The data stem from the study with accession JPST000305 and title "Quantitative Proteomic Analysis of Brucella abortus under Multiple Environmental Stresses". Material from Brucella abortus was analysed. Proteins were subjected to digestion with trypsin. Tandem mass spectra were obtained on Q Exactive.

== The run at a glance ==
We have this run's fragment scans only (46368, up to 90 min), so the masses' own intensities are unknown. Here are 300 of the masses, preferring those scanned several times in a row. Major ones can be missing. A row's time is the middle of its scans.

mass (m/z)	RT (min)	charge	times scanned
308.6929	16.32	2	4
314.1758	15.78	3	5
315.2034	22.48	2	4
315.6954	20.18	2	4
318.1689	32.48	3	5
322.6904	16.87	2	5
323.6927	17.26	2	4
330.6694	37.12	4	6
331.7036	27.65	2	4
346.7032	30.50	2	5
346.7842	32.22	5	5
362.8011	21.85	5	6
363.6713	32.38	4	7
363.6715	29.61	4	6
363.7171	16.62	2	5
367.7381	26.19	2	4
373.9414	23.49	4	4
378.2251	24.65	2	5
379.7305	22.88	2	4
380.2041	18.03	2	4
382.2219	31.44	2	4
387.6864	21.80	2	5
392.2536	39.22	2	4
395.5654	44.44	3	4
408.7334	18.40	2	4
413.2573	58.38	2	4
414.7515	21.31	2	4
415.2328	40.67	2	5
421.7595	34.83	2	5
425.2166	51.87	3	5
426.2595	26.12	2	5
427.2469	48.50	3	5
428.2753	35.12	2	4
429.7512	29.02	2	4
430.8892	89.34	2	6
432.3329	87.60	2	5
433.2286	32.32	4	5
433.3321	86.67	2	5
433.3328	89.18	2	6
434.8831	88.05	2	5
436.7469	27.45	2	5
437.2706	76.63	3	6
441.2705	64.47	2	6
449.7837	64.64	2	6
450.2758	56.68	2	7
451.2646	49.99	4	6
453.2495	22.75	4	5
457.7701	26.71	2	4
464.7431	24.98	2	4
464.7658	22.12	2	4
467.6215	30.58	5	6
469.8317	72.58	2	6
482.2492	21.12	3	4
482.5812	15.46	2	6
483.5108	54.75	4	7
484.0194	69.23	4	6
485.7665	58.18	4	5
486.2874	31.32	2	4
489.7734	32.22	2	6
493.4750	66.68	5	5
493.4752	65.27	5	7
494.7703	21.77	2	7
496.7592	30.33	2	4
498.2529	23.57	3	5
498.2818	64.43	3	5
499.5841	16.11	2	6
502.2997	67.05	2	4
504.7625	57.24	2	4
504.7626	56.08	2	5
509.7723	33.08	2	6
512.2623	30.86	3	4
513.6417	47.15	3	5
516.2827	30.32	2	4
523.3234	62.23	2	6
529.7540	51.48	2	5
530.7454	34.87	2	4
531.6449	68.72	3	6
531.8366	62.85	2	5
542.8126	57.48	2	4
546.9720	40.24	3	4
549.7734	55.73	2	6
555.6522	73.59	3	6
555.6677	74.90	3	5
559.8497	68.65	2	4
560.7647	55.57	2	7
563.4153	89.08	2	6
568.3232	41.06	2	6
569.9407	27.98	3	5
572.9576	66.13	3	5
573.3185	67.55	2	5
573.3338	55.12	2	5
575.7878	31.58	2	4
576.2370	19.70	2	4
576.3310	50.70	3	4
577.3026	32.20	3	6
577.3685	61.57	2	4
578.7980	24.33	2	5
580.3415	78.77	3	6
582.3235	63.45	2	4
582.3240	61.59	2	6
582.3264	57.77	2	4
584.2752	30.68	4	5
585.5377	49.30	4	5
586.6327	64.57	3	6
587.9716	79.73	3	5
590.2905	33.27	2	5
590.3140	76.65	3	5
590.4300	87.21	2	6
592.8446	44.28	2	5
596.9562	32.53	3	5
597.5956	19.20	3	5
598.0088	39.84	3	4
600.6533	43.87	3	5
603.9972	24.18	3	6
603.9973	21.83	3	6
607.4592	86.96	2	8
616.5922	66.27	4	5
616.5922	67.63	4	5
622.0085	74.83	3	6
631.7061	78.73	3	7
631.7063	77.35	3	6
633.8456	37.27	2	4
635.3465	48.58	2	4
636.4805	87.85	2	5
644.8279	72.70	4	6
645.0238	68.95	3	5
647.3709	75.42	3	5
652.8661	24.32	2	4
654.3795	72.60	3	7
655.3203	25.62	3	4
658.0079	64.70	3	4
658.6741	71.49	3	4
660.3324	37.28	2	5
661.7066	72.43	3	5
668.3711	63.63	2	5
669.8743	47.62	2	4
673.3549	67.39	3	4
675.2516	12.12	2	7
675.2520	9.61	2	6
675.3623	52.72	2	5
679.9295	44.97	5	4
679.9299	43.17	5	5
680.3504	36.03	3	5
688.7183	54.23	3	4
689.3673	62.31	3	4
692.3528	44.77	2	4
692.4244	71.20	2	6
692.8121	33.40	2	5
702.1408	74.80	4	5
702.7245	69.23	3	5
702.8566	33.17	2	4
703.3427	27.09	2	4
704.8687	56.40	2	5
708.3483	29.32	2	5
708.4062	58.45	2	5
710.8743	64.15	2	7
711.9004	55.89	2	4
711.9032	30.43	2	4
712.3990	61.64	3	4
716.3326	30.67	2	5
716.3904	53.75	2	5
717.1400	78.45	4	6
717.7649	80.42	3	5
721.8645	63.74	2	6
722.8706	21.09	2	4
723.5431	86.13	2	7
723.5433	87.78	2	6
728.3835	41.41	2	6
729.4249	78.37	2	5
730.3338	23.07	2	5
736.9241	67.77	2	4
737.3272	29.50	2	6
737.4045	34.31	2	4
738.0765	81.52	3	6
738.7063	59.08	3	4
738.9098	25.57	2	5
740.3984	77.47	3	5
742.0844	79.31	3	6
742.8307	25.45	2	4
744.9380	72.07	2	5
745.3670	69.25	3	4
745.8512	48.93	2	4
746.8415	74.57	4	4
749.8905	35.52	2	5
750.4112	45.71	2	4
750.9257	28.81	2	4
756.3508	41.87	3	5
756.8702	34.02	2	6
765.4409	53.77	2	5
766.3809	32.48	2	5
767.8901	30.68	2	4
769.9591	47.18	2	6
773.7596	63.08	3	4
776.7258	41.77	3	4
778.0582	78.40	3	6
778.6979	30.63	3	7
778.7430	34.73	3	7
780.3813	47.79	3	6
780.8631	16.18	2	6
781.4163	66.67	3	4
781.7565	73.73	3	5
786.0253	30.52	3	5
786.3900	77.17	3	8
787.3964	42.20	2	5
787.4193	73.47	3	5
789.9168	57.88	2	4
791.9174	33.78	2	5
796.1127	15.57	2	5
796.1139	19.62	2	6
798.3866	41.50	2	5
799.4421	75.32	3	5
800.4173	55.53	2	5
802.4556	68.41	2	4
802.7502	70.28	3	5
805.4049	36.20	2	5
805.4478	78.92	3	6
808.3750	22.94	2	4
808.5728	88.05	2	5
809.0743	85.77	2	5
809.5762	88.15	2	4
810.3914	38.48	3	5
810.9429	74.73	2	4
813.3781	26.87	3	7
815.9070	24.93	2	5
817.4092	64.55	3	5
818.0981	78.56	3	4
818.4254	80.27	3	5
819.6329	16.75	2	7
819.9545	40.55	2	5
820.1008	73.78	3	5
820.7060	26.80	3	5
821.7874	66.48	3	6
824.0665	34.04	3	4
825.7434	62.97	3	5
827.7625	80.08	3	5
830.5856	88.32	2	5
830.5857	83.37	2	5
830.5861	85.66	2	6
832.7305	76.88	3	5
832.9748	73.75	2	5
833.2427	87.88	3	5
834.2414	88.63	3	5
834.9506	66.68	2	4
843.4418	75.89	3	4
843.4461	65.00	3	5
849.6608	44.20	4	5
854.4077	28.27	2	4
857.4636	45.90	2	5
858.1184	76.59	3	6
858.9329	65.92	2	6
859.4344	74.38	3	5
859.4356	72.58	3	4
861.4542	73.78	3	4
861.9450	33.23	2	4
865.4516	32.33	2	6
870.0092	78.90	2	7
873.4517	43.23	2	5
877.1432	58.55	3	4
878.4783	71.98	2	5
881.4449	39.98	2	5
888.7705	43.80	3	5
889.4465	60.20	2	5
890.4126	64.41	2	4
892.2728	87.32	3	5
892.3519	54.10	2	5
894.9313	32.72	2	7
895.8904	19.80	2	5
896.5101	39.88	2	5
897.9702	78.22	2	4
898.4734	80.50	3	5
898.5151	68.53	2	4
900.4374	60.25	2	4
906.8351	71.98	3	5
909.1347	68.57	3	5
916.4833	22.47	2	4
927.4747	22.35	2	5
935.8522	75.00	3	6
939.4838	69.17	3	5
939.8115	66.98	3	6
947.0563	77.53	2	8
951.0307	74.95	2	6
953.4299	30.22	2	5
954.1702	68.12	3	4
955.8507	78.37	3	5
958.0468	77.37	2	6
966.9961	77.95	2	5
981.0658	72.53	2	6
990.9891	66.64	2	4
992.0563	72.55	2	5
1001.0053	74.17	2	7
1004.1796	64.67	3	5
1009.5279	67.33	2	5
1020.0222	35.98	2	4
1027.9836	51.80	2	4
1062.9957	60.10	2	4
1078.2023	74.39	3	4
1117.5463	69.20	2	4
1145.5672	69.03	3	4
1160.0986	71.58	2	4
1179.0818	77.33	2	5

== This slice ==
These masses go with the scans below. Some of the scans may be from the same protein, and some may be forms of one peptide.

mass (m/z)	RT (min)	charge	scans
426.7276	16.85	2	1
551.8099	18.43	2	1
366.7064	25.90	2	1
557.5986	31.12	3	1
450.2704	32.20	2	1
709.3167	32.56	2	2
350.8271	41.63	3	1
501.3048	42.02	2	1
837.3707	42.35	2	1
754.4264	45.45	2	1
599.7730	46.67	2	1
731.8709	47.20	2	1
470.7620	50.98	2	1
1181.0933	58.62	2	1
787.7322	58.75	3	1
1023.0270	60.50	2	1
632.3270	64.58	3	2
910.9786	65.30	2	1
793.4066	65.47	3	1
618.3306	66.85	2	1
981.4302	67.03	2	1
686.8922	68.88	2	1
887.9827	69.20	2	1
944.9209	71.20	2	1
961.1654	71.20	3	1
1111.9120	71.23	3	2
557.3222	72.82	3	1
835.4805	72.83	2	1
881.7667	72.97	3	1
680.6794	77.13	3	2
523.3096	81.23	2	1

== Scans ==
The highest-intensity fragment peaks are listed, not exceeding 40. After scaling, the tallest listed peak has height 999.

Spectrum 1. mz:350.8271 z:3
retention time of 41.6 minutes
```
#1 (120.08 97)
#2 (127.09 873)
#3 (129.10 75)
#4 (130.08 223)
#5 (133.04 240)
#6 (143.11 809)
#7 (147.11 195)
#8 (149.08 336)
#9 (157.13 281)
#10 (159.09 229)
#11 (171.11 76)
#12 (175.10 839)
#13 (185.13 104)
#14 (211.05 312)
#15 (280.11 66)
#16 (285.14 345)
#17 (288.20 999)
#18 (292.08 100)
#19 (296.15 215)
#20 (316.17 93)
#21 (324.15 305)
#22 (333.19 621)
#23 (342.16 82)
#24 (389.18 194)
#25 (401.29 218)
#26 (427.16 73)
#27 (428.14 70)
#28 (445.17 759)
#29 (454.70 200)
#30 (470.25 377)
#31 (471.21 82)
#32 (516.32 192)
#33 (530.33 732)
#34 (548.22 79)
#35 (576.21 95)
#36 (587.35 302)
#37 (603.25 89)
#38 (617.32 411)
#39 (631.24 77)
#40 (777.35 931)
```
Assignments: y5 = 777.35, int C[Carbamidomethyl]FH = 445.17, y2 = 333.19, y4 = 617.32, y3 = 470.25, immonium C(cam) = 133.04, immonium W = 159.09, y6^2 = 454.70, y1 = 147.11, y5^2 = 389.18, immonium F = 120.08, int MC[Carbamidomethyl]FH = 576.21, y2-NH3 = 316.17, int FHW = 471.21, y1-H2O = 129.10
Call: AAMC[Carbamidomethyl]FHWK
Confidence: confident
Also possible: n/a

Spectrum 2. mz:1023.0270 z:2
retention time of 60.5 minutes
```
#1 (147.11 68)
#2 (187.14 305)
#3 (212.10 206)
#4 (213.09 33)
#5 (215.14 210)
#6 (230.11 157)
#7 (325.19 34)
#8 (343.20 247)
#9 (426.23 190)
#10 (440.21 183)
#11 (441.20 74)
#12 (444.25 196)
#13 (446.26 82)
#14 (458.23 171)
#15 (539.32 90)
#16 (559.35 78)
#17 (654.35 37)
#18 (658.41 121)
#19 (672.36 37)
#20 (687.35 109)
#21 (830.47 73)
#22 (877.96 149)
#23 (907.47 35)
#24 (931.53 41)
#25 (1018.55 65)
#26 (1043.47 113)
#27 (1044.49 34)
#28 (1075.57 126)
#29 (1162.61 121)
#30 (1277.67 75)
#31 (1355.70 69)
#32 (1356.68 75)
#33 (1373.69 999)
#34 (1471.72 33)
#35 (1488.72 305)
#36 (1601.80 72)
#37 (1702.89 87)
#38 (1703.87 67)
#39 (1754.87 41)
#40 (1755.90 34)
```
Assignments: y14 = 1373.69, a2 = 187.14, y15 = 1488.72, b3 = 343.20, b2 = 215.14, int PN = 212.10, b4 = 444.25, b4-H2O = 426.23, int LDPN = 440.21, int QTLD = 458.23, int QT = 230.11, y11 = 1075.57, y6 = 658.41, y12 = 1162.61, y14^2 = 687.35, b5-H2O = 539.32, y17 = 1702.89, y4 = 446.26, y5 = 559.35, y14-NH3 = 1356.68, y8 = 830.47, y16 = 1601.80, y14-H2O = 1355.70, y1 = 147.11, y10 = 1018.55, y9 = 931.53, b6 = 672.36, b6-H2O = 654.35, y18-NH3^2 = 907.47, b3-H2O = 325.19, int DP = 213.09, y15-NH3 = 1471.72
Call: TIQTLDPNSGSTGDVLDALK
Confidence: confident
Also possible: n/a

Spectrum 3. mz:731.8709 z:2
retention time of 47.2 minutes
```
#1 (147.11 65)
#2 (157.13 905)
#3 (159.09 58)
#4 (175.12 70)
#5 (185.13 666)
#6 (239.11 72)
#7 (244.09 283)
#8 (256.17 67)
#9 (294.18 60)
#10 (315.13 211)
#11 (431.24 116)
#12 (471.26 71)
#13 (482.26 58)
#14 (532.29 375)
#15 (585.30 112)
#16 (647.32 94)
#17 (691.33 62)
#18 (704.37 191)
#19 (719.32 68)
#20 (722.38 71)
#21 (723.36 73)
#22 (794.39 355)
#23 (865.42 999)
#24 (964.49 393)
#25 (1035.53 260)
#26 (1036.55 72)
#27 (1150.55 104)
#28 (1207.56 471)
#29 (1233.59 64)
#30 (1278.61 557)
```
Assignments: y7 = 865.42, a2 = 157.13, b2 = 185.13, y12 = 1278.61, y11 = 1207.56, y8 = 964.49, y4 = 532.29, y6 = 794.39, int AGD = 244.09, y9 = 1035.53, int AGDA = 315.13, y3 = 431.24, y10 = 1150.55, y5 = 647.32, p-NH3^2 = 723.36, int TH = 239.11, b3 = 256.17, y1 = 147.11, y2 = 294.18
Call: AIAGDAVAFDTHFK
Confidence: confident
Also possible: n/a

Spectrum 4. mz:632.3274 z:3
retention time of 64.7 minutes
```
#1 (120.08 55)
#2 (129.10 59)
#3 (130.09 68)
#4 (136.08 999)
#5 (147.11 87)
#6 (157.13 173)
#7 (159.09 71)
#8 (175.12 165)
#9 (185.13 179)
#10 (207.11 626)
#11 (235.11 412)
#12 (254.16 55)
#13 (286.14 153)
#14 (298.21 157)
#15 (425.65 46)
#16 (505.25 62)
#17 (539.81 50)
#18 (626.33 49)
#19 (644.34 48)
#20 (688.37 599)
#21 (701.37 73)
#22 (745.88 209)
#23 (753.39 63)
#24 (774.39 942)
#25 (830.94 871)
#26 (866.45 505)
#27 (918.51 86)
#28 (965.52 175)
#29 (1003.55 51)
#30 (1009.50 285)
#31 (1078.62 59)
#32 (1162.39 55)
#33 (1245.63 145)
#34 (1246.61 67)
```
Assignments: immonium Y = 136.08, y13^2 = 774.39, y14^2 = 830.94, a2 = 207.11, y11^2 = 688.37, y15^2 = 866.45, b2 = 235.11, y8 = 1009.50, y12^2 = 745.88, int AI = 185.13, b9-H2O = 965.52, int AI-CO = 157.13, y1 = 175.12, int IGD = 286.14, y10-NH3 = 1245.63, immonium W = 159.09, y8^2 = 505.25, int PR = 254.16, immonium F = 120.08, p-H2O^3 = 626.33
Call: YAIGDIPRPPYWSGFR
Confidence: probable
Also possible: n/a

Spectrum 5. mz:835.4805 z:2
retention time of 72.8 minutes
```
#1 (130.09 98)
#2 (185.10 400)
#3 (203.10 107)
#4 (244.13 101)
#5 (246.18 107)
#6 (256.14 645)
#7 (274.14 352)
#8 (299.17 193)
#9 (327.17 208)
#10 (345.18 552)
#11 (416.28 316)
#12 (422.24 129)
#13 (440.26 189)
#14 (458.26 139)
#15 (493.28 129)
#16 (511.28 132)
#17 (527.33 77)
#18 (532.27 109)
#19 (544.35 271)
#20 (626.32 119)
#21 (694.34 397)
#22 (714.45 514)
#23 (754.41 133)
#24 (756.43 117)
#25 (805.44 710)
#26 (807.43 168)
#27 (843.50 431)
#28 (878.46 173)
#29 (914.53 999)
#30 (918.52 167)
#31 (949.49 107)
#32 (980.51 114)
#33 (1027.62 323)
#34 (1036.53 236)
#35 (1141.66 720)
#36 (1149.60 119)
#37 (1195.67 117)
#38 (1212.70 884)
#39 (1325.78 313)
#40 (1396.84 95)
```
Assignments: y9 = 914.53, y12 = 1212.70, y11 = 1141.66, b4 = 345.18, y7 = 714.45, y8 = 843.50, b3 = 274.14, y10 = 1027.62, y13 = 1325.78, y5 = 544.35, int LAN = 299.17, b5-H2O = 440.26, b5 = 458.26, b6-H2O = 511.28, b7-NH3 = 626.32, y12-NH3 = 1195.67, b8 = 756.43, y2 = 246.18, b2 = 203.10, int TAA = 244.13, y1-NH3 = 130.09
Call: TTAALANLAEGIQGLVK
Confidence: confident
Also possible: n/a

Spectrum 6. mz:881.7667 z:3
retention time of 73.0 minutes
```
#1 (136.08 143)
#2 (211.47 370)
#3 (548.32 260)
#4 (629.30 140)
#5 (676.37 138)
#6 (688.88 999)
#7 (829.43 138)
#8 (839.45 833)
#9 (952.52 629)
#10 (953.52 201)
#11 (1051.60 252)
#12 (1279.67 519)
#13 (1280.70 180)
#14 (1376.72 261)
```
Assignments: y11^2 = 688.88, y6 = 839.45, y7 = 952.52, y10 = 1279.67, y11 = 1376.72, y4 = 548.32, y8 = 1051.60, immonium Y = 136.08, y5 = 676.37
Call: AWQNQVDFYDPPMVIYQPIYR
Confidence: probable
Also possible: n/a

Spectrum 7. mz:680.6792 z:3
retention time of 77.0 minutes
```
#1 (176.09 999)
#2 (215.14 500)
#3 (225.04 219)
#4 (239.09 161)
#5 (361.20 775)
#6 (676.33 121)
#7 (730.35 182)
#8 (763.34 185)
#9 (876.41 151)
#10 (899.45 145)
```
Assignments: y2 = 361.20, a2 = 215.14, y6 = 763.34, y12^2 = 730.35, y16^2 = 899.45
Call: LEGPAIADLFHIASEDWR
Confidence: probable
Also possible: n/a

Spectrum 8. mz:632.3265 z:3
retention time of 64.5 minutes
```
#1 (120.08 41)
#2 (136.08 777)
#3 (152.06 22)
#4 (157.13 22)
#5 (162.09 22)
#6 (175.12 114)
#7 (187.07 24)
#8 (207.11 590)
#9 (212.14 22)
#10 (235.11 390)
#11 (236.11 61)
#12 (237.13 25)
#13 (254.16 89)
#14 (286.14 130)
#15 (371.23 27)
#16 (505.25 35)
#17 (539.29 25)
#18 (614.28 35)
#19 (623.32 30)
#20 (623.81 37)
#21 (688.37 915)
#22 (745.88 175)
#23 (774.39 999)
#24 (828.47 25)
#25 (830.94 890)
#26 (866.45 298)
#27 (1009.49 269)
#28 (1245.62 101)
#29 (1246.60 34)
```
Same precursor as scan 4 and at about the same time. Recurring here: that scan's y1, y8, y8^2, y11^2, y12^2, y13^2, y14^2 and y15^2.
Assignments: y13^2 = 774.39, y11^2 = 688.37, y14^2 = 830.94, immonium Y = 136.08, a2 = 207.11, b2 = 235.11, y15^2 = 866.45, y8 = 1009.49, y12^2 = 745.88, int IGD = 286.14, y1 = 175.12, y10-NH3 = 1245.62, int PR = 254.16, b2 M+1 = 236.11, immonium F = 120.08, y10-NH3^2 M+1 = 623.81, y8^2 = 505.25, y10-NH3^2 = 623.32
Call: YAIGDIPRPPYWSGFR
Confidence: probable
Also possible: n/a

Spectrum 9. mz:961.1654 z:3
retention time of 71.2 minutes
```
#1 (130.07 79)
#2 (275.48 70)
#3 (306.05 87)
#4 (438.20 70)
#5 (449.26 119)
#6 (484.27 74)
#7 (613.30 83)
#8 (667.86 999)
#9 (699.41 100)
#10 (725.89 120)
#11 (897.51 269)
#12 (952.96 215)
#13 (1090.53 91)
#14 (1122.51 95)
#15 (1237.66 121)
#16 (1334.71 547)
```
Assignments: y13^2 = 667.86, y13 = 1334.71, y9 = 897.51, y12 = 1237.66, y9^2 = 449.26, b11 = 1090.53, int PPEN = 438.20
Call: FATGELLTGEAWSIAPPENPPGTGTLVR
Confidence: possible
Also possible: n/a

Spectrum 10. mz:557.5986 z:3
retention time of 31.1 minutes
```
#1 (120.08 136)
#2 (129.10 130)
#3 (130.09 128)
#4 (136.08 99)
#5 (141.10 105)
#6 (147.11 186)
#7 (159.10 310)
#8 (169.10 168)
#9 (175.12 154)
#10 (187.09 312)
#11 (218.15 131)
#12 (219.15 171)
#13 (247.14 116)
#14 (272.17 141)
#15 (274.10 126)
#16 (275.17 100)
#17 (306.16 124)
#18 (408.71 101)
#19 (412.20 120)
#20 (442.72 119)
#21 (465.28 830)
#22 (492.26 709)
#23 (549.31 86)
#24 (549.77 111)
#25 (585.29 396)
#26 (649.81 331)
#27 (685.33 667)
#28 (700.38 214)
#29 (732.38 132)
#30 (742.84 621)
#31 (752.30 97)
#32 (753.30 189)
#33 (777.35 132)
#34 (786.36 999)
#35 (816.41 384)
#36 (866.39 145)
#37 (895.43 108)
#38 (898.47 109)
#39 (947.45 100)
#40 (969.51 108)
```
Assignments: y14^2 = 786.36, y8^2 = 492.26, y12^2 = 685.33, y13^2 = 742.84, y10^2 = 585.29, y11^2 = 649.81, b2-H2O = 169.10, y1 = 175.12, y2 = 272.17, y6-NH3 = 732.38, y14-H2O^2 = 777.35, int SDA = 274.10, y9^2 = 549.77, immonium Y = 136.08
Call: VSDAEADAYYASRPR
Confidence: confident
Also possible: n/a

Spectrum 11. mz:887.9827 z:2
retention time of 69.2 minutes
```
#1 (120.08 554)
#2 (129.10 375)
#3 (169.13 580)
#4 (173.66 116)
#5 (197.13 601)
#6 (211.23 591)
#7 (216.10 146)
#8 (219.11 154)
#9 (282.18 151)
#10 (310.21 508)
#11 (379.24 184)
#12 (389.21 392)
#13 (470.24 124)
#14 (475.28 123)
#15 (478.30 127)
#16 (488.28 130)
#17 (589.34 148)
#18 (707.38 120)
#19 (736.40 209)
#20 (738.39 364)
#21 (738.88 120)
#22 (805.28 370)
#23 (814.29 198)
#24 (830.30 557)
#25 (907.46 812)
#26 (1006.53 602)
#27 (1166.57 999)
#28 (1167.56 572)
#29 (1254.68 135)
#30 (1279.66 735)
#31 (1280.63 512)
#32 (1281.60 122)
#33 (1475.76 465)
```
Assignments: y12 = 1166.57, y10 = 907.46, y13 = 1279.66, y11 = 1006.53, int PV = 197.13, int PV-CO = 169.13, immonium F = 120.08, int LPV = 310.21, y15 = 1475.76, y5 = 389.21, y1-H2O = 129.10, y15^2 = 738.39, y8 = 736.40, b4-H2O = 379.24, b3-H2O = 282.18, y7 = 589.34, y6 = 488.28, b5-H2O = 478.30, int PVLC[Carbamidomethyl] = 470.24
Call: VSLPVLC[Carbamidomethyl]VGNFTVGGAGK
Confidence: confident
Also possible: n/a

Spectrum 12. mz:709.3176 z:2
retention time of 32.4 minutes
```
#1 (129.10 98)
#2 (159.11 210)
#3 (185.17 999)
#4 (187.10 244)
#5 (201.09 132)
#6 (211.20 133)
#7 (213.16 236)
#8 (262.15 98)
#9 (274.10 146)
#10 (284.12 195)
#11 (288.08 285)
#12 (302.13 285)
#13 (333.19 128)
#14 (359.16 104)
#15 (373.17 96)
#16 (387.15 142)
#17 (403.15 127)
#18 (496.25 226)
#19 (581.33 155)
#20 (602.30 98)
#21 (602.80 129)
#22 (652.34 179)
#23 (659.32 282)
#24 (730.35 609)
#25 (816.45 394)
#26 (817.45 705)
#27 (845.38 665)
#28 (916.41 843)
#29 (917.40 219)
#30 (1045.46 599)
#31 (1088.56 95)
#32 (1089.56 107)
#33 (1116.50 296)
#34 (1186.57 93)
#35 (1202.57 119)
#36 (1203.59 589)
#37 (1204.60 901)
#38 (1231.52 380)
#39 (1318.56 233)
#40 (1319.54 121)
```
Assignments: y8 = 916.41, y7 = 845.38, y6 = 730.35, y9 = 1045.46, y11 = 1231.52, y10 = 1116.50, b3 = 302.13, y5 = 659.32, y12 = 1318.56, y4 = 496.25, b3-H2O = 284.12, int SDA = 274.10, int DAEA = 387.15, int AE = 201.09, y3 = 333.19, int SDAE = 403.15, b4 = 373.17
Call: VSDAEADAYYASR
Confidence: confident
Also possible: n/a

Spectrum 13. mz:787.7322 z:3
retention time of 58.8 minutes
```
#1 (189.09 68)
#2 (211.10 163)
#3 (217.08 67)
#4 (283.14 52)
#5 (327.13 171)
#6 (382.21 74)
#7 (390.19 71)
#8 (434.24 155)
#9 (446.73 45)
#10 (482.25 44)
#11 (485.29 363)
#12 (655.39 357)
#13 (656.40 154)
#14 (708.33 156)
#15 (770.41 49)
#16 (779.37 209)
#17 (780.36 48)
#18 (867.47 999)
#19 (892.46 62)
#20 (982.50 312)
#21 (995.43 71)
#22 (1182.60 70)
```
Assignments: y8 = 867.47, y4 = 485.29, y6 = 655.39, y9 = 982.50, int PND = 327.13, y8^2 = 434.24, int PNAV = 382.21, b10 = 995.43, y11 = 1182.60, a2 = 189.09, b2 = 217.08, int PNA = 283.14, y7 = 770.41
Call: SEPNDPNAVALATVDPDGLPNVR
Confidence: probable
Also possible: n/a

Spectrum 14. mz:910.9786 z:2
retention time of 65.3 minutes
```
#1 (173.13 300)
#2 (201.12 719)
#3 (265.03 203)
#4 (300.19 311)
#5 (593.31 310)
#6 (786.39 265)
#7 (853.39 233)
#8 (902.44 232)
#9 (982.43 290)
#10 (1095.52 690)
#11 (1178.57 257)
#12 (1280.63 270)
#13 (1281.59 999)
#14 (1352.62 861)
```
Assignments: b2 = 201.12, b3 = 300.19, a2 = 173.13, y10 = 1178.57, y8 = 902.44
Call: SIVLETYIFDHDAIGK
Confidence: probable
Also possible: n/a
Probably mixed in: AGNNLAWLEMEPYTGR [z=2] - y7 = 853.39, y8 = 982.43, y9 = 1095.52, y10 = 1281.59

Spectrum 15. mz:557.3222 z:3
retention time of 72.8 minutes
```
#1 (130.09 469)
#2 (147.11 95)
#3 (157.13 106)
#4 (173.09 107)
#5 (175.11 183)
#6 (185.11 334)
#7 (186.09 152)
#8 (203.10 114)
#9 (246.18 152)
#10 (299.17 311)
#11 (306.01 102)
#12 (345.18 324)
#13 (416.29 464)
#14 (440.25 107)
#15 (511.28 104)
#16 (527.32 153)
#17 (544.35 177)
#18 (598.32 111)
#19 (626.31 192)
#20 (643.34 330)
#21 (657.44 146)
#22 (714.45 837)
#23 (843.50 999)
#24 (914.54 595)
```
Same neutral mass as scan 5, in a different charge state and at about the same time. Recurring here: scan 5's b2, b4, y2, y5, y7, y8 and y9.
Assignments: y8 = 843.50, y7 = 714.45, y9 = 914.54, y1-NH3 = 130.09, y4 = 416.29, b7 = 643.34, b4 = 345.18, int LAN = 299.17, b7-NH3 = 626.31, a2 = 175.11, y5 = 544.35, y5-NH3 = 527.32, int AN = 186.09, y2 = 246.18, y6 = 657.44, b2 = 203.10, b5-H2O = 440.25, int TA = 173.09, b6-H2O = 511.28, y1 = 147.11
Call: TTAALANLAEGIQGLVK
Confidence: confident
Also possible: n/a

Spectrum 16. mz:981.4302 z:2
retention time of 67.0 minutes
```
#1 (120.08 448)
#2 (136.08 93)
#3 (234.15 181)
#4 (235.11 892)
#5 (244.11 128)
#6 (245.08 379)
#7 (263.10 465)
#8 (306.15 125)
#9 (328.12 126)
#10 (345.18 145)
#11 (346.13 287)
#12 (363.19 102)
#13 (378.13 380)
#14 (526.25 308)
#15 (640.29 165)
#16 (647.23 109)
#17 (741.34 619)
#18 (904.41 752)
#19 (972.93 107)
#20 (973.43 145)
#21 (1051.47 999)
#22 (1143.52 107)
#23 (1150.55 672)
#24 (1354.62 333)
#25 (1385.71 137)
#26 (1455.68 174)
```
Assignments: y8 = 1051.47, a2 = 235.11, y7 = 904.41, y9 = 1150.55, y6 = 741.34, b2 = 263.10, immonium F = 120.08, b3 = 378.13, int DE = 245.08, y11 = 1354.62, y4 = 526.25, int DET = 346.13, y2 = 234.15, y12 = 1455.68, y5 = 640.29, y3-H2O = 345.18, int DET-H2O = 328.12, int TGF = 306.15, b6-H2O = 647.23, y3 = 363.19, immonium Y = 136.08
Call: DFDETGFVFYTNYESK
Confidence: confident
Also possible: n/a

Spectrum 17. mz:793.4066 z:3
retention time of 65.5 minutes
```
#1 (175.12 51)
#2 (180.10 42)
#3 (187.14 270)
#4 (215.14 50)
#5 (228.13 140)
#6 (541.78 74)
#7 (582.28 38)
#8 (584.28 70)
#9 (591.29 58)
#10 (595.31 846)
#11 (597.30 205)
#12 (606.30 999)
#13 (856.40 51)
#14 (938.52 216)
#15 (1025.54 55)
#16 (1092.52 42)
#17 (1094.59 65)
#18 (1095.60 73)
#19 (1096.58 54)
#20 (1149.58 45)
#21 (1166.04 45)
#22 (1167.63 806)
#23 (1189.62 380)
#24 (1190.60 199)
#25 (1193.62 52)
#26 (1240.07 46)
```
Assignments: no assignments
Call: no peptide assigned

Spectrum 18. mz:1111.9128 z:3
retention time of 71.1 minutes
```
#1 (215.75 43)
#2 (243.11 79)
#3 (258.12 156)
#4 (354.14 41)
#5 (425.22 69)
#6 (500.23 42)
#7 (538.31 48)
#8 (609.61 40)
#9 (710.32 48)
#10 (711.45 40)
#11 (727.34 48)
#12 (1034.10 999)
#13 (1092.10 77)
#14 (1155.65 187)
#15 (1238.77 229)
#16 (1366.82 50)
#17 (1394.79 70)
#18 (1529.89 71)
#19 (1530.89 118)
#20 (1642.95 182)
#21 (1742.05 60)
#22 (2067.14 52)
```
Against scan 6, the neutral mass is about 690.44 Da heavier. Moved by the same mass: scan 6's y4 to 1238.77 (y11 here), y5 to 1366.82 (y12 here), y6 to 1529.89 (y13 here), y7 to 1642.95 (y14 here), y8 to 1742.05 (y15 here).
Assignments: y18^2 = 1034.10, y11 = 1238.77, y14 = 1642.95, b2 = 258.12, y13 M+1 = 1530.89, int QN = 243.11, y13 = 1529.89, int PPMV = 425.22, y15 = 1742.05, y18 = 2067.14, y12 = 1366.82, int PPMVI = 538.31, b6 = 727.34, b6-NH3 = 710.32, b4 = 500.23
Call: AWQNQVDFYDPPMVIYQPIYRPVPVVAK
Confidence: probable
Also possible: n/a

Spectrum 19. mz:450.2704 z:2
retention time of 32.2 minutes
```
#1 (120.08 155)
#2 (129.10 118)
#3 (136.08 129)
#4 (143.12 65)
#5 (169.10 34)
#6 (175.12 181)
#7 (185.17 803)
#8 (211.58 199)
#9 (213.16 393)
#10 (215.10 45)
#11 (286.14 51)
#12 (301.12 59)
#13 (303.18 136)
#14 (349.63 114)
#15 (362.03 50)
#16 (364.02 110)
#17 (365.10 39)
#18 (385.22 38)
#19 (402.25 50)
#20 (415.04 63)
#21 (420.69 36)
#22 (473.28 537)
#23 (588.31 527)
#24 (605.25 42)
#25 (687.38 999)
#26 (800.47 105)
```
Assignments: y7 = 687.38, a2 = 185.17, y5 = 473.28, y6 = 588.31, b2 = 213.16, y1 = 175.12, y3 = 303.18, int VDA = 286.14, y4 = 402.25, int VD = 215.10, y4-NH3 = 385.22
Call: VLVDAVGAR
Confidence: confident
Also possible: n/a

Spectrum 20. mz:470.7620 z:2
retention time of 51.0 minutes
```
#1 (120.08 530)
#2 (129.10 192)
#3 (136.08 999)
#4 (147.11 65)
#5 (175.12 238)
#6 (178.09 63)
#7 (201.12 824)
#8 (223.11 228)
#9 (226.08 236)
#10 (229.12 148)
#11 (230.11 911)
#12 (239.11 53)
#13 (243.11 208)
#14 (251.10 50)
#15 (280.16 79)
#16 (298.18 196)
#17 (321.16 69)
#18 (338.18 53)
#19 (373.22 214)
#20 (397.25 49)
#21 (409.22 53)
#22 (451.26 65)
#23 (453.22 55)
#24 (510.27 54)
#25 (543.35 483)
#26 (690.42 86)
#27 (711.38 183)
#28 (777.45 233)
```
Assignments: immonium Y = 136.08, int SI = 201.12, immonium F = 120.08, y5 = 543.35, y7 = 777.45, a2 = 223.11, int PSI = 298.18, y1-H2O = 129.10, y6 = 690.42, int PSI-H2O = 280.16, y1 = 147.11, b2 = 251.10, int PSIV = 397.25
Call: YSFPSIVK
Confidence: probable
Also possible: n/a

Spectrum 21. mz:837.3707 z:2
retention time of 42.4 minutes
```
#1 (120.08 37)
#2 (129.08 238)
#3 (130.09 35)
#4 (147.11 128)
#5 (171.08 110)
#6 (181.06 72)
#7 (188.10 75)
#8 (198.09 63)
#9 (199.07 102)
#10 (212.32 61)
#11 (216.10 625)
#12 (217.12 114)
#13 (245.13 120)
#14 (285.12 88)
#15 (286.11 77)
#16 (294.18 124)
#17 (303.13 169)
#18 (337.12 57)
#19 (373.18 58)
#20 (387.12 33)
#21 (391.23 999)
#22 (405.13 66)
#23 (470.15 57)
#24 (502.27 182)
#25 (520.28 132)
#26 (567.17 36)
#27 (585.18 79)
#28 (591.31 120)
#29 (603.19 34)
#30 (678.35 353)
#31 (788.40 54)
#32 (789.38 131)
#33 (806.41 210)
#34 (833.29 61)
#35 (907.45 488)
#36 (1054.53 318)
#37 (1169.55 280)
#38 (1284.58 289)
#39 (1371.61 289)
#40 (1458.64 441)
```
Assignments: y3 = 391.23, b2 = 216.10, y8 = 907.45, y13 = 1458.64, y6 = 678.35, y9 = 1054.53, y12 = 1371.61, y11 = 1284.58, y10 = 1169.55, y7 = 806.41, y4-H2O = 502.27, b3 = 303.13, y4 = 520.28, y7-NH3 = 789.38, y1 = 147.11, y2 = 294.18, int PF = 245.13, y5 = 591.31, b2-NH3 = 199.07, b3-H2O = 285.12, b3-NH3 = 286.11, a2 = 188.10, int SSDD = 405.13, b2-H2O = 198.09, y7-H2O = 788.40, immonium F = 120.08, y1-NH3 = 130.09, b6-NH3 = 603.19
Call: TNSSDDFTQSAEPFK
Confidence: confident
Also possible: n/a

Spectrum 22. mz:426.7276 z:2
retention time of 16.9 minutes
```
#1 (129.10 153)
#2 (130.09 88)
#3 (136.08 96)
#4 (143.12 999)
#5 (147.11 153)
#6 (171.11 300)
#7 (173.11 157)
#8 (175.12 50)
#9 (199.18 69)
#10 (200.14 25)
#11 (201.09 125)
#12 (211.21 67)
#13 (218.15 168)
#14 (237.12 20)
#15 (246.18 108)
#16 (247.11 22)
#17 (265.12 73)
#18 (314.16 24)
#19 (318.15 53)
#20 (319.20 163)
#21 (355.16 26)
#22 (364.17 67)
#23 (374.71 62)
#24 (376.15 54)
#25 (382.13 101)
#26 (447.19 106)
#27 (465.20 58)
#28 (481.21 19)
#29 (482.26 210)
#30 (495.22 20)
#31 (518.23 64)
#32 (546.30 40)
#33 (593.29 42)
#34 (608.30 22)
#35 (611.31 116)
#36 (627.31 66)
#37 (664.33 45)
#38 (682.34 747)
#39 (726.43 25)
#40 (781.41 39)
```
Assignments: a2 = 143.12, y6 = 682.34, b2 = 171.11, y4 = 482.26, y2 = 218.15, y3 = 319.20, y1-H2O = 129.10, y1 = 147.11, y5 = 611.31, immonium Y = 136.08, y1-NH3 = 130.09, int YT = 265.12, int AEYT = 465.20, y6-H2O = 664.33, y5-H2O = 593.29, y7 = 781.41, y2-H2O = 200.14, int YT-H2O = 247.11, int YT-CO = 237.12
Call: AVAEYTAK
Confidence: confident
Also possible: n/a

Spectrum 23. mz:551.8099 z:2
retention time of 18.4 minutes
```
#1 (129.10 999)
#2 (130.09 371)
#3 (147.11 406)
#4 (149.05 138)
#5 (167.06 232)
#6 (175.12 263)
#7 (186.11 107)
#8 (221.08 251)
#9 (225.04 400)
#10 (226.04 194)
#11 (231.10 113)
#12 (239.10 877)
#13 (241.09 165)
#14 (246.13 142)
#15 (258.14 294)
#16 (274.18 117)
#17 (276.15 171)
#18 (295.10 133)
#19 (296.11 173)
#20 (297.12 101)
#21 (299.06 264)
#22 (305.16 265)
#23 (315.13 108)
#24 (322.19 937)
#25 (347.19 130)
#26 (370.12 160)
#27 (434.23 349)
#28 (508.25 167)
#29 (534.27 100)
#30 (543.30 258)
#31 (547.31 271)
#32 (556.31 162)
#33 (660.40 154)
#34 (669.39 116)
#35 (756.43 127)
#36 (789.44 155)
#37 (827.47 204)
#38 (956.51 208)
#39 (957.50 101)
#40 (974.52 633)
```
Assignments: y1-H2O = 129.10, y6-NH3^2 = 322.19, y9 = 974.52, y1 = 147.11, y1-NH3 = 130.09, y4 = 434.23, y2-H2O = 258.14, y5 = 547.31, p-NH3^2 = 543.30, b9 = 956.51, b8 = 827.47, y2 = 276.15, b5 = 556.31, y7 = 789.44, y6 = 660.40, y3 = 347.19, b7 = 756.43, b6 = 669.39, int GQE = 315.13, y9-NH3 = 957.50, int GQE-H2O = 297.12
Call: KGQEILSAEK
Confidence: confident
Also possible: n/a

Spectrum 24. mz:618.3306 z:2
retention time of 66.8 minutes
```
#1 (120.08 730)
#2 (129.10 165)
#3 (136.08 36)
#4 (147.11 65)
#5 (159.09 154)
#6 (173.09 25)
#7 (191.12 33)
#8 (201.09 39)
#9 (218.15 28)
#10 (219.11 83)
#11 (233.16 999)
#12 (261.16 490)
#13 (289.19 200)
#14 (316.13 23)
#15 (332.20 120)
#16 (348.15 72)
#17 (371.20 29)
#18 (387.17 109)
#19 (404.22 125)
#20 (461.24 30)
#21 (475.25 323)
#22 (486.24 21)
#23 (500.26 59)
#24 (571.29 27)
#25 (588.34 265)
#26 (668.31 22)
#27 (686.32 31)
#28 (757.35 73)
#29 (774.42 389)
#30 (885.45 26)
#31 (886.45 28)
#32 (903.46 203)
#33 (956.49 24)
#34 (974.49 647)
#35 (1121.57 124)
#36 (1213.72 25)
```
Assignments: a2 = 233.16, immonium F = 120.08, y9 = 974.49, b2 = 261.16, y7 = 774.42, y5 = 475.25, y6 = 588.34, y8 = 903.46, y3 = 289.19, y1-H2O = 129.10, immonium W = 159.09, y4 = 404.22, y10 = 1121.57, b3 = 332.20, int AEW = 387.17, int FA = 219.11, int FAE = 348.15, y1 = 147.11, int AE = 201.09, int FA-CO = 191.12, b4 = 461.24, y2 = 218.15, y8-H2O M+1 = 886.45, y8-H2O = 885.45, int AE-CO = 173.09, y9-H2O = 956.49, int EW = 316.13, int WLAD = 486.24
Call: LFAEWLADAAK via the M+1 peak
Confidence: confident
Also possible: n/a

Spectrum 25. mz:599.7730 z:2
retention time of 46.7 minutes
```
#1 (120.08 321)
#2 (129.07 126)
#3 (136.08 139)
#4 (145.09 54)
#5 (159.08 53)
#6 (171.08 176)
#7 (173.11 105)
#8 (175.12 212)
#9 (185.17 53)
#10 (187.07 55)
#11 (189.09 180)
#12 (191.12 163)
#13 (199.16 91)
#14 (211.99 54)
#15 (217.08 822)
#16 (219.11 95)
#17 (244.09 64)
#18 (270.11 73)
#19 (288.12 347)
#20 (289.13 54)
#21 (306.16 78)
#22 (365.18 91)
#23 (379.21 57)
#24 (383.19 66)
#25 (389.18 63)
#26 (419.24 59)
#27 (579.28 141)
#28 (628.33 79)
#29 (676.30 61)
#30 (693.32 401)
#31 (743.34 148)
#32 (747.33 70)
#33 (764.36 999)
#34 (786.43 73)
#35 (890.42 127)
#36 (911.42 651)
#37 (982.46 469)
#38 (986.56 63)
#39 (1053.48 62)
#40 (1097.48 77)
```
Assignments: y6 = 764.36, b2 = 217.08, y7 = 911.42, y8 = 982.46, y5 = 693.32, b3 = 288.12, immonium F = 120.08, y1 = 175.12, a2 = 189.09, int AF-CO = 191.12, y4 = 579.28, int AF = 219.11, y2 = 306.16, y9 = 1097.48, b3-H2O = 270.11, y6-NH3 = 747.33, y5-NH3 = 676.30, y3 = 419.24, int DA = 187.07
Call: TDAFANC[Carbamidomethyl]LMR
Confidence: confident
Also possible: n/a

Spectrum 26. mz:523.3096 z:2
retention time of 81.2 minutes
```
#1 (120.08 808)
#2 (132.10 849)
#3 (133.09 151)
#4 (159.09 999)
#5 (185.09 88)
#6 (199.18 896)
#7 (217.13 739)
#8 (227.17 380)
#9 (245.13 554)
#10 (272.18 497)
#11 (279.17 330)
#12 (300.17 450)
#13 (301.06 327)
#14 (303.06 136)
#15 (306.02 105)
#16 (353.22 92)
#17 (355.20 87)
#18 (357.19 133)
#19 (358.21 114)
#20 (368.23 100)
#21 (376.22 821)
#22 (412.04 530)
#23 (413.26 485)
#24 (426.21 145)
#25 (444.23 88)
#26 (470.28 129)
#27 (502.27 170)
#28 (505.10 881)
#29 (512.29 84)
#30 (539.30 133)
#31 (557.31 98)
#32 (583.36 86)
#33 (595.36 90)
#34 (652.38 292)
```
Assignments: immonium W = 159.09, a2 = 199.18, y1 = 132.10, y3 = 376.22, immonium F = 120.08, int PF-CO = 217.13, int PF = 245.13, int IW-CO = 272.18, b3 = 413.26, int IW = 300.17, b2 = 227.17, y2 = 279.17, b6-H2O = 652.38, y5-H2O = 502.27, int WLG = 357.19, int IWLG = 470.28, y3-H2O = 358.21, int WLGS = 444.23, int SP = 185.09, int LGSP = 355.20, b5 = 583.36
Call: IIWLGSPFL
Confidence: confident
Also possible: n/a

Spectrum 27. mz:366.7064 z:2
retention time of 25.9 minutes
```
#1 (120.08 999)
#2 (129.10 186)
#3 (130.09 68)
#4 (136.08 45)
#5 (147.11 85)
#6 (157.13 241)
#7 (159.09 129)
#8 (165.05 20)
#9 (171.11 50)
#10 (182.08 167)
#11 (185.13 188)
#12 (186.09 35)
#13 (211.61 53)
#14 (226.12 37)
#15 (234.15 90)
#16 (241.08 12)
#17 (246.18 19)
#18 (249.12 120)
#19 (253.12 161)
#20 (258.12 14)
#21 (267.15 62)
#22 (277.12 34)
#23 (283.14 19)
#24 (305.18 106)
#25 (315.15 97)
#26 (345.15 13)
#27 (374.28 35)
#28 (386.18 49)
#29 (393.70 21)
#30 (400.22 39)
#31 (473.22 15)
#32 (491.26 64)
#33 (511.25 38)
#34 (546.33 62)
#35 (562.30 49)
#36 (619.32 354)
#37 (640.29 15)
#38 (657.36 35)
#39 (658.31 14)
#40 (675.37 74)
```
Assignments: y6 = 619.32, y1-H2O = 129.10, immonium W = 159.09, y3 = 305.18, int GAW = 315.15, y2 = 234.15, y1 = 147.11, y1-NH3 = 130.09, y4 = 491.26, b2 = 171.11, y5 = 562.30, int GAWA = 386.18, int WAS = 345.15
Call: IGAWASK
Confidence: confident
Also possible: n/a

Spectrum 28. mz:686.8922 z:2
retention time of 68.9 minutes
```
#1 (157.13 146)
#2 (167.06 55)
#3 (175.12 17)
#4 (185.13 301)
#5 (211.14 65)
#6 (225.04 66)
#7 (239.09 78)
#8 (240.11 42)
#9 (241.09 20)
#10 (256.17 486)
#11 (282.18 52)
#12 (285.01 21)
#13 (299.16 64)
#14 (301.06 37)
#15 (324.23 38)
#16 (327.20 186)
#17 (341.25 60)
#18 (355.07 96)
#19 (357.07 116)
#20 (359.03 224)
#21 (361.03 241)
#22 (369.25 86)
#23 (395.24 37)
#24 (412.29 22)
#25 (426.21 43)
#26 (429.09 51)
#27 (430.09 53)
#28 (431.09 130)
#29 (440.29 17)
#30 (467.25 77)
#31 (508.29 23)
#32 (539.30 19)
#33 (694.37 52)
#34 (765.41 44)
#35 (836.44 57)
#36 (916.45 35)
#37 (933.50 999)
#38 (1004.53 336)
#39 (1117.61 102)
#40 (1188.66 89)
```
Assignments: y8 = 933.50, b3 = 256.17, y9 = 1004.53, b2 = 185.13, a2 = 157.13, y10 = 1117.61, y11 = 1188.66, b4 = 369.25, y8^2 = 467.25, a4 = 341.25, y7 = 836.44, y5 = 694.37, int LAP = 282.18, y6 = 765.41, y4 = 508.29, a5 = 412.29, int PAAWI = 539.30, y1 = 175.12, b5 = 440.29
Call: ALALAPAAWIYGR
Confidence: confident
Also possible: n/a

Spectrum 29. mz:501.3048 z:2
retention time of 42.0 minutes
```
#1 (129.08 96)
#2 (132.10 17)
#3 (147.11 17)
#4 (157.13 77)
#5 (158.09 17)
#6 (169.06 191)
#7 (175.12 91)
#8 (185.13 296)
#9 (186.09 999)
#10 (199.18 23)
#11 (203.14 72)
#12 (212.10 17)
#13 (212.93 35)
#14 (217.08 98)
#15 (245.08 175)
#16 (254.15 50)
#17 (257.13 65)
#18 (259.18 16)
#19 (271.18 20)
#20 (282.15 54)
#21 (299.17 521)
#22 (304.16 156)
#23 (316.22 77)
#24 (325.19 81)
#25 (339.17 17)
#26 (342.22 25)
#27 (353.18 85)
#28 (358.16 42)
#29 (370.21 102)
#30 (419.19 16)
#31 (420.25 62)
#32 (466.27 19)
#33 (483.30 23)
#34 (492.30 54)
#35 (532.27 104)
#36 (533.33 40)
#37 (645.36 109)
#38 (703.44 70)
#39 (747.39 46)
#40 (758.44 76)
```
Assignments: b2 = 186.09, b3 = 299.17, b2-NH3 = 169.06, y7 = 703.44, y4 = 420.25, b3-NH3 = 282.15, p-H2O^2 = 492.30, y5 = 533.33, a3 = 271.18, y1 = 147.11, b4-NH3 = 339.17, a2 = 158.09
Call: QGLGLITTAK
Confidence: confident
Also possible: n/a
Probably mixed in: DELIIDER [z=2] - y1 = 175.12, b2 = 245.08, y2 = 304.16, b3 = 358.16, y4 = 532.27, y5 = 645.36, y6 = 758.44

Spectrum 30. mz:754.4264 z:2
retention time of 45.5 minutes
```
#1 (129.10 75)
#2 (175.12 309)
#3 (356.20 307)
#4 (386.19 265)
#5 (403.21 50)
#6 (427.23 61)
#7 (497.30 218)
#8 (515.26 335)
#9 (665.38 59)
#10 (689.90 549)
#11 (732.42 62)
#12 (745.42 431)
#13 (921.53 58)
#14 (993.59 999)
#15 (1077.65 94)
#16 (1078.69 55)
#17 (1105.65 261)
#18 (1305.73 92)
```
Assignments: y9 = 993.59, y13^2 = 689.90, p-H2O^2 = 745.42, b5 = 515.26, y1 = 175.12, y3-NH3 = 386.19, b11 = 1105.65, y9^2 = 497.30, b9 = 921.53, y3 = 403.21
Call: EGTARPPVLLAPMR
Confidence: probable
Also possible: n/a

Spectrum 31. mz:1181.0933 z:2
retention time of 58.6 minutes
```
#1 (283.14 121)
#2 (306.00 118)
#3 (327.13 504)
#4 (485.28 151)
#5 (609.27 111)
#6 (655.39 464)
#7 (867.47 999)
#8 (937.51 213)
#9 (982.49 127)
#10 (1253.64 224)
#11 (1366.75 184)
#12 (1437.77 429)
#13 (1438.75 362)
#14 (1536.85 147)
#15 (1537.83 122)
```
The same neutral mass as scan 13, at another charge and at about the same time. Shared peaks include that scan's y4, y6, y8 and y9.
Assignments: y8 = 867.47, int PND = 327.13, y6 = 655.39, y14 = 1437.77, y12 = 1253.64, y4 = 485.28, y15 = 1536.85, y9 = 982.49, int PNA = 283.14
Call: SEPNDPNAVALATVDPDGLPNVR
Confidence: probable
Also possible: n/a

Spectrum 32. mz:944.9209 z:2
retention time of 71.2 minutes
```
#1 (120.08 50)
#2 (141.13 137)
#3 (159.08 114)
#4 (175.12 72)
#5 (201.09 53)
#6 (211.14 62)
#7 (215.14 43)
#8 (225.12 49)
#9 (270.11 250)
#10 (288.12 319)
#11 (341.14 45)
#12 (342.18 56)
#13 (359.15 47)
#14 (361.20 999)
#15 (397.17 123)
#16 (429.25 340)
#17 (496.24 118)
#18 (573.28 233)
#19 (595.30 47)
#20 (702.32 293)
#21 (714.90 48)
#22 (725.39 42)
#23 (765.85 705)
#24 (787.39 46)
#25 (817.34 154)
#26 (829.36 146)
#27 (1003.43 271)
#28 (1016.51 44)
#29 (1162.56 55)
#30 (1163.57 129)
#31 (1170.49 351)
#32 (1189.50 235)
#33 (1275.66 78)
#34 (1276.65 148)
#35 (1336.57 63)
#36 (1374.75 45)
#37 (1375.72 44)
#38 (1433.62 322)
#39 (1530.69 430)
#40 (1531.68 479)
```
Assignments: y2 = 361.20, y11^2 = 765.85, y11 = 1530.69, y10 = 1433.62, b3 = 288.12, y5 = 702.32, y7 = 1003.43, b3-H2O = 270.11, y8 = 1189.50, y4 = 573.28, y6 = 817.34, int PPFWWD = 829.36, y1 = 175.12, y9 = 1336.57, int PPF = 342.18, int EA = 201.09, immonium F = 120.08, b4 = 359.15, b4-H2O = 341.14
Call: ASEAPPFWWDEPDWR
Confidence: confident
Also possible: n/a

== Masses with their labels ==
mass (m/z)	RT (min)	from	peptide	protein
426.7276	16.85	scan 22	AVAEYTAK	pdxH
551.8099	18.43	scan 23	KGQEILSAEK	pdxH
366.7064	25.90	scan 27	IGAWASK	pdxH
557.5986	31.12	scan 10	VSDAEADAYYASRPR	pdxH
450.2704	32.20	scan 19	VLVDAVGAR	cls
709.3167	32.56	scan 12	VSDAEADAYYASR	pdxH
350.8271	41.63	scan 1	AAMC[Carbamidomethyl]FHWK	pdxH
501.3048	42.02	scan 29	QGLGLITTAK	lpxK
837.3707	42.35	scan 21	TNSSDDFTQSAEPFK	pdxH
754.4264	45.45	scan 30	EGTARPPVLLAPMR	Uncharacterized protein (Q57BG7)
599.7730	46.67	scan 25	TDAFANC[Carbamidomethyl]LMR	Lipoprotein, hypothetical (Q57AB7)
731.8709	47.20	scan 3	AIAGDAVAFDTHFK	cls
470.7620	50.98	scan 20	YSFPSIVK	cls
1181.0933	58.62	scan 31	SEPNDPNAVALATVDPDGLPNVR	pdxH
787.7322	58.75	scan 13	SEPNDPNAVALATVDPDGLPNVR	pdxH
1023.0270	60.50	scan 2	TIQTLDPNSGSTGDVLDALK	Uncharacterized protein (Q57BG7)
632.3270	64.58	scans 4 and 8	YAIGDIPRPPYWSGFR	pdxH
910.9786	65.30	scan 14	SIVLETYIFDHDAIGK	cls
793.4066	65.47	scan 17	unassigned	-
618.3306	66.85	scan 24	LFAEWLADAAK via the M+1 peak	pdxH
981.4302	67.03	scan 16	DFDETGFVFYTNYESK	pdxH
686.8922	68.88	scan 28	ALALAPAAWIYGR	lpxK
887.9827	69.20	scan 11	VSLPVLC[Carbamidomethyl]VGNFTVGGAGK	lpxK
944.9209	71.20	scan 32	ASEAPPFWWDEPDWR	lpxK
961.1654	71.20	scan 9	FATGELLTGEAWSIAPPENPPGTGTLVR (uncertain)	cls, if the peptide is right
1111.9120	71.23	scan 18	AWQNQVDFYDPPMVIYQPIYRPVPVVAK	Lipoprotein, hypothetical (Q57AB7)
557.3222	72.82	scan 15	TTAALANLAEGIQGLVK	Uncharacterized protein (Q57BG7)
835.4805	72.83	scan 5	TTAALANLAEGIQGLVK	Uncharacterized protein (Q57BG7)
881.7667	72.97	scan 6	AWQNQVDFYDPPMVIYQPIYR	Lipoprotein, hypothetical (Q57AB7)
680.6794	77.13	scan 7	LEGPAIADLFHIASEDWR	cls
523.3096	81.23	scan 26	IIWLGSPFL	cls

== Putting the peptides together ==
- Scans 1, 4, 8, 10, 12, 13, 16, 21, 22, 23, 24, 27 and 31: 11 peptides of Pyridoxine/pyridoxamine 5'-phosphate oxidase (pdxH, Q57EU9). These scans cover residues 7-55, 61-94, 109-123, 127-133 and 147-170 of its 208 residues.
- Scans 2, 5, 15 and 30: 3 peptides of Uncharacterized protein (BruAb1_1698, Q57BG7). These scans cover residues 100-113, 176-195 and 285-301 of its 349 residues.
- Scans 3, 7, 14, 19, 20 and 26: 6 peptides of Cardiolipin synthase (cls, Q576Q5). These scans cover residues 146-161, 179-195, 250-281 and 478-486 of its 486 residues. Scan 9 may belong here too.
- Scans 6, 18 and 25: 3 peptides of Lipoprotein, hypothetical (BruAb1_2121, Q57AB7). These scans cover residues 59-68 and 79-106 of its 107 residues.
- Scans 11, 28, 29 and 32: 4 peptides of Tetraacyldisaccharide 4'-kinase (lpxK, Q579M9). These scans cover residues 2-29, 43-60 and 281-290 of its 341 residues.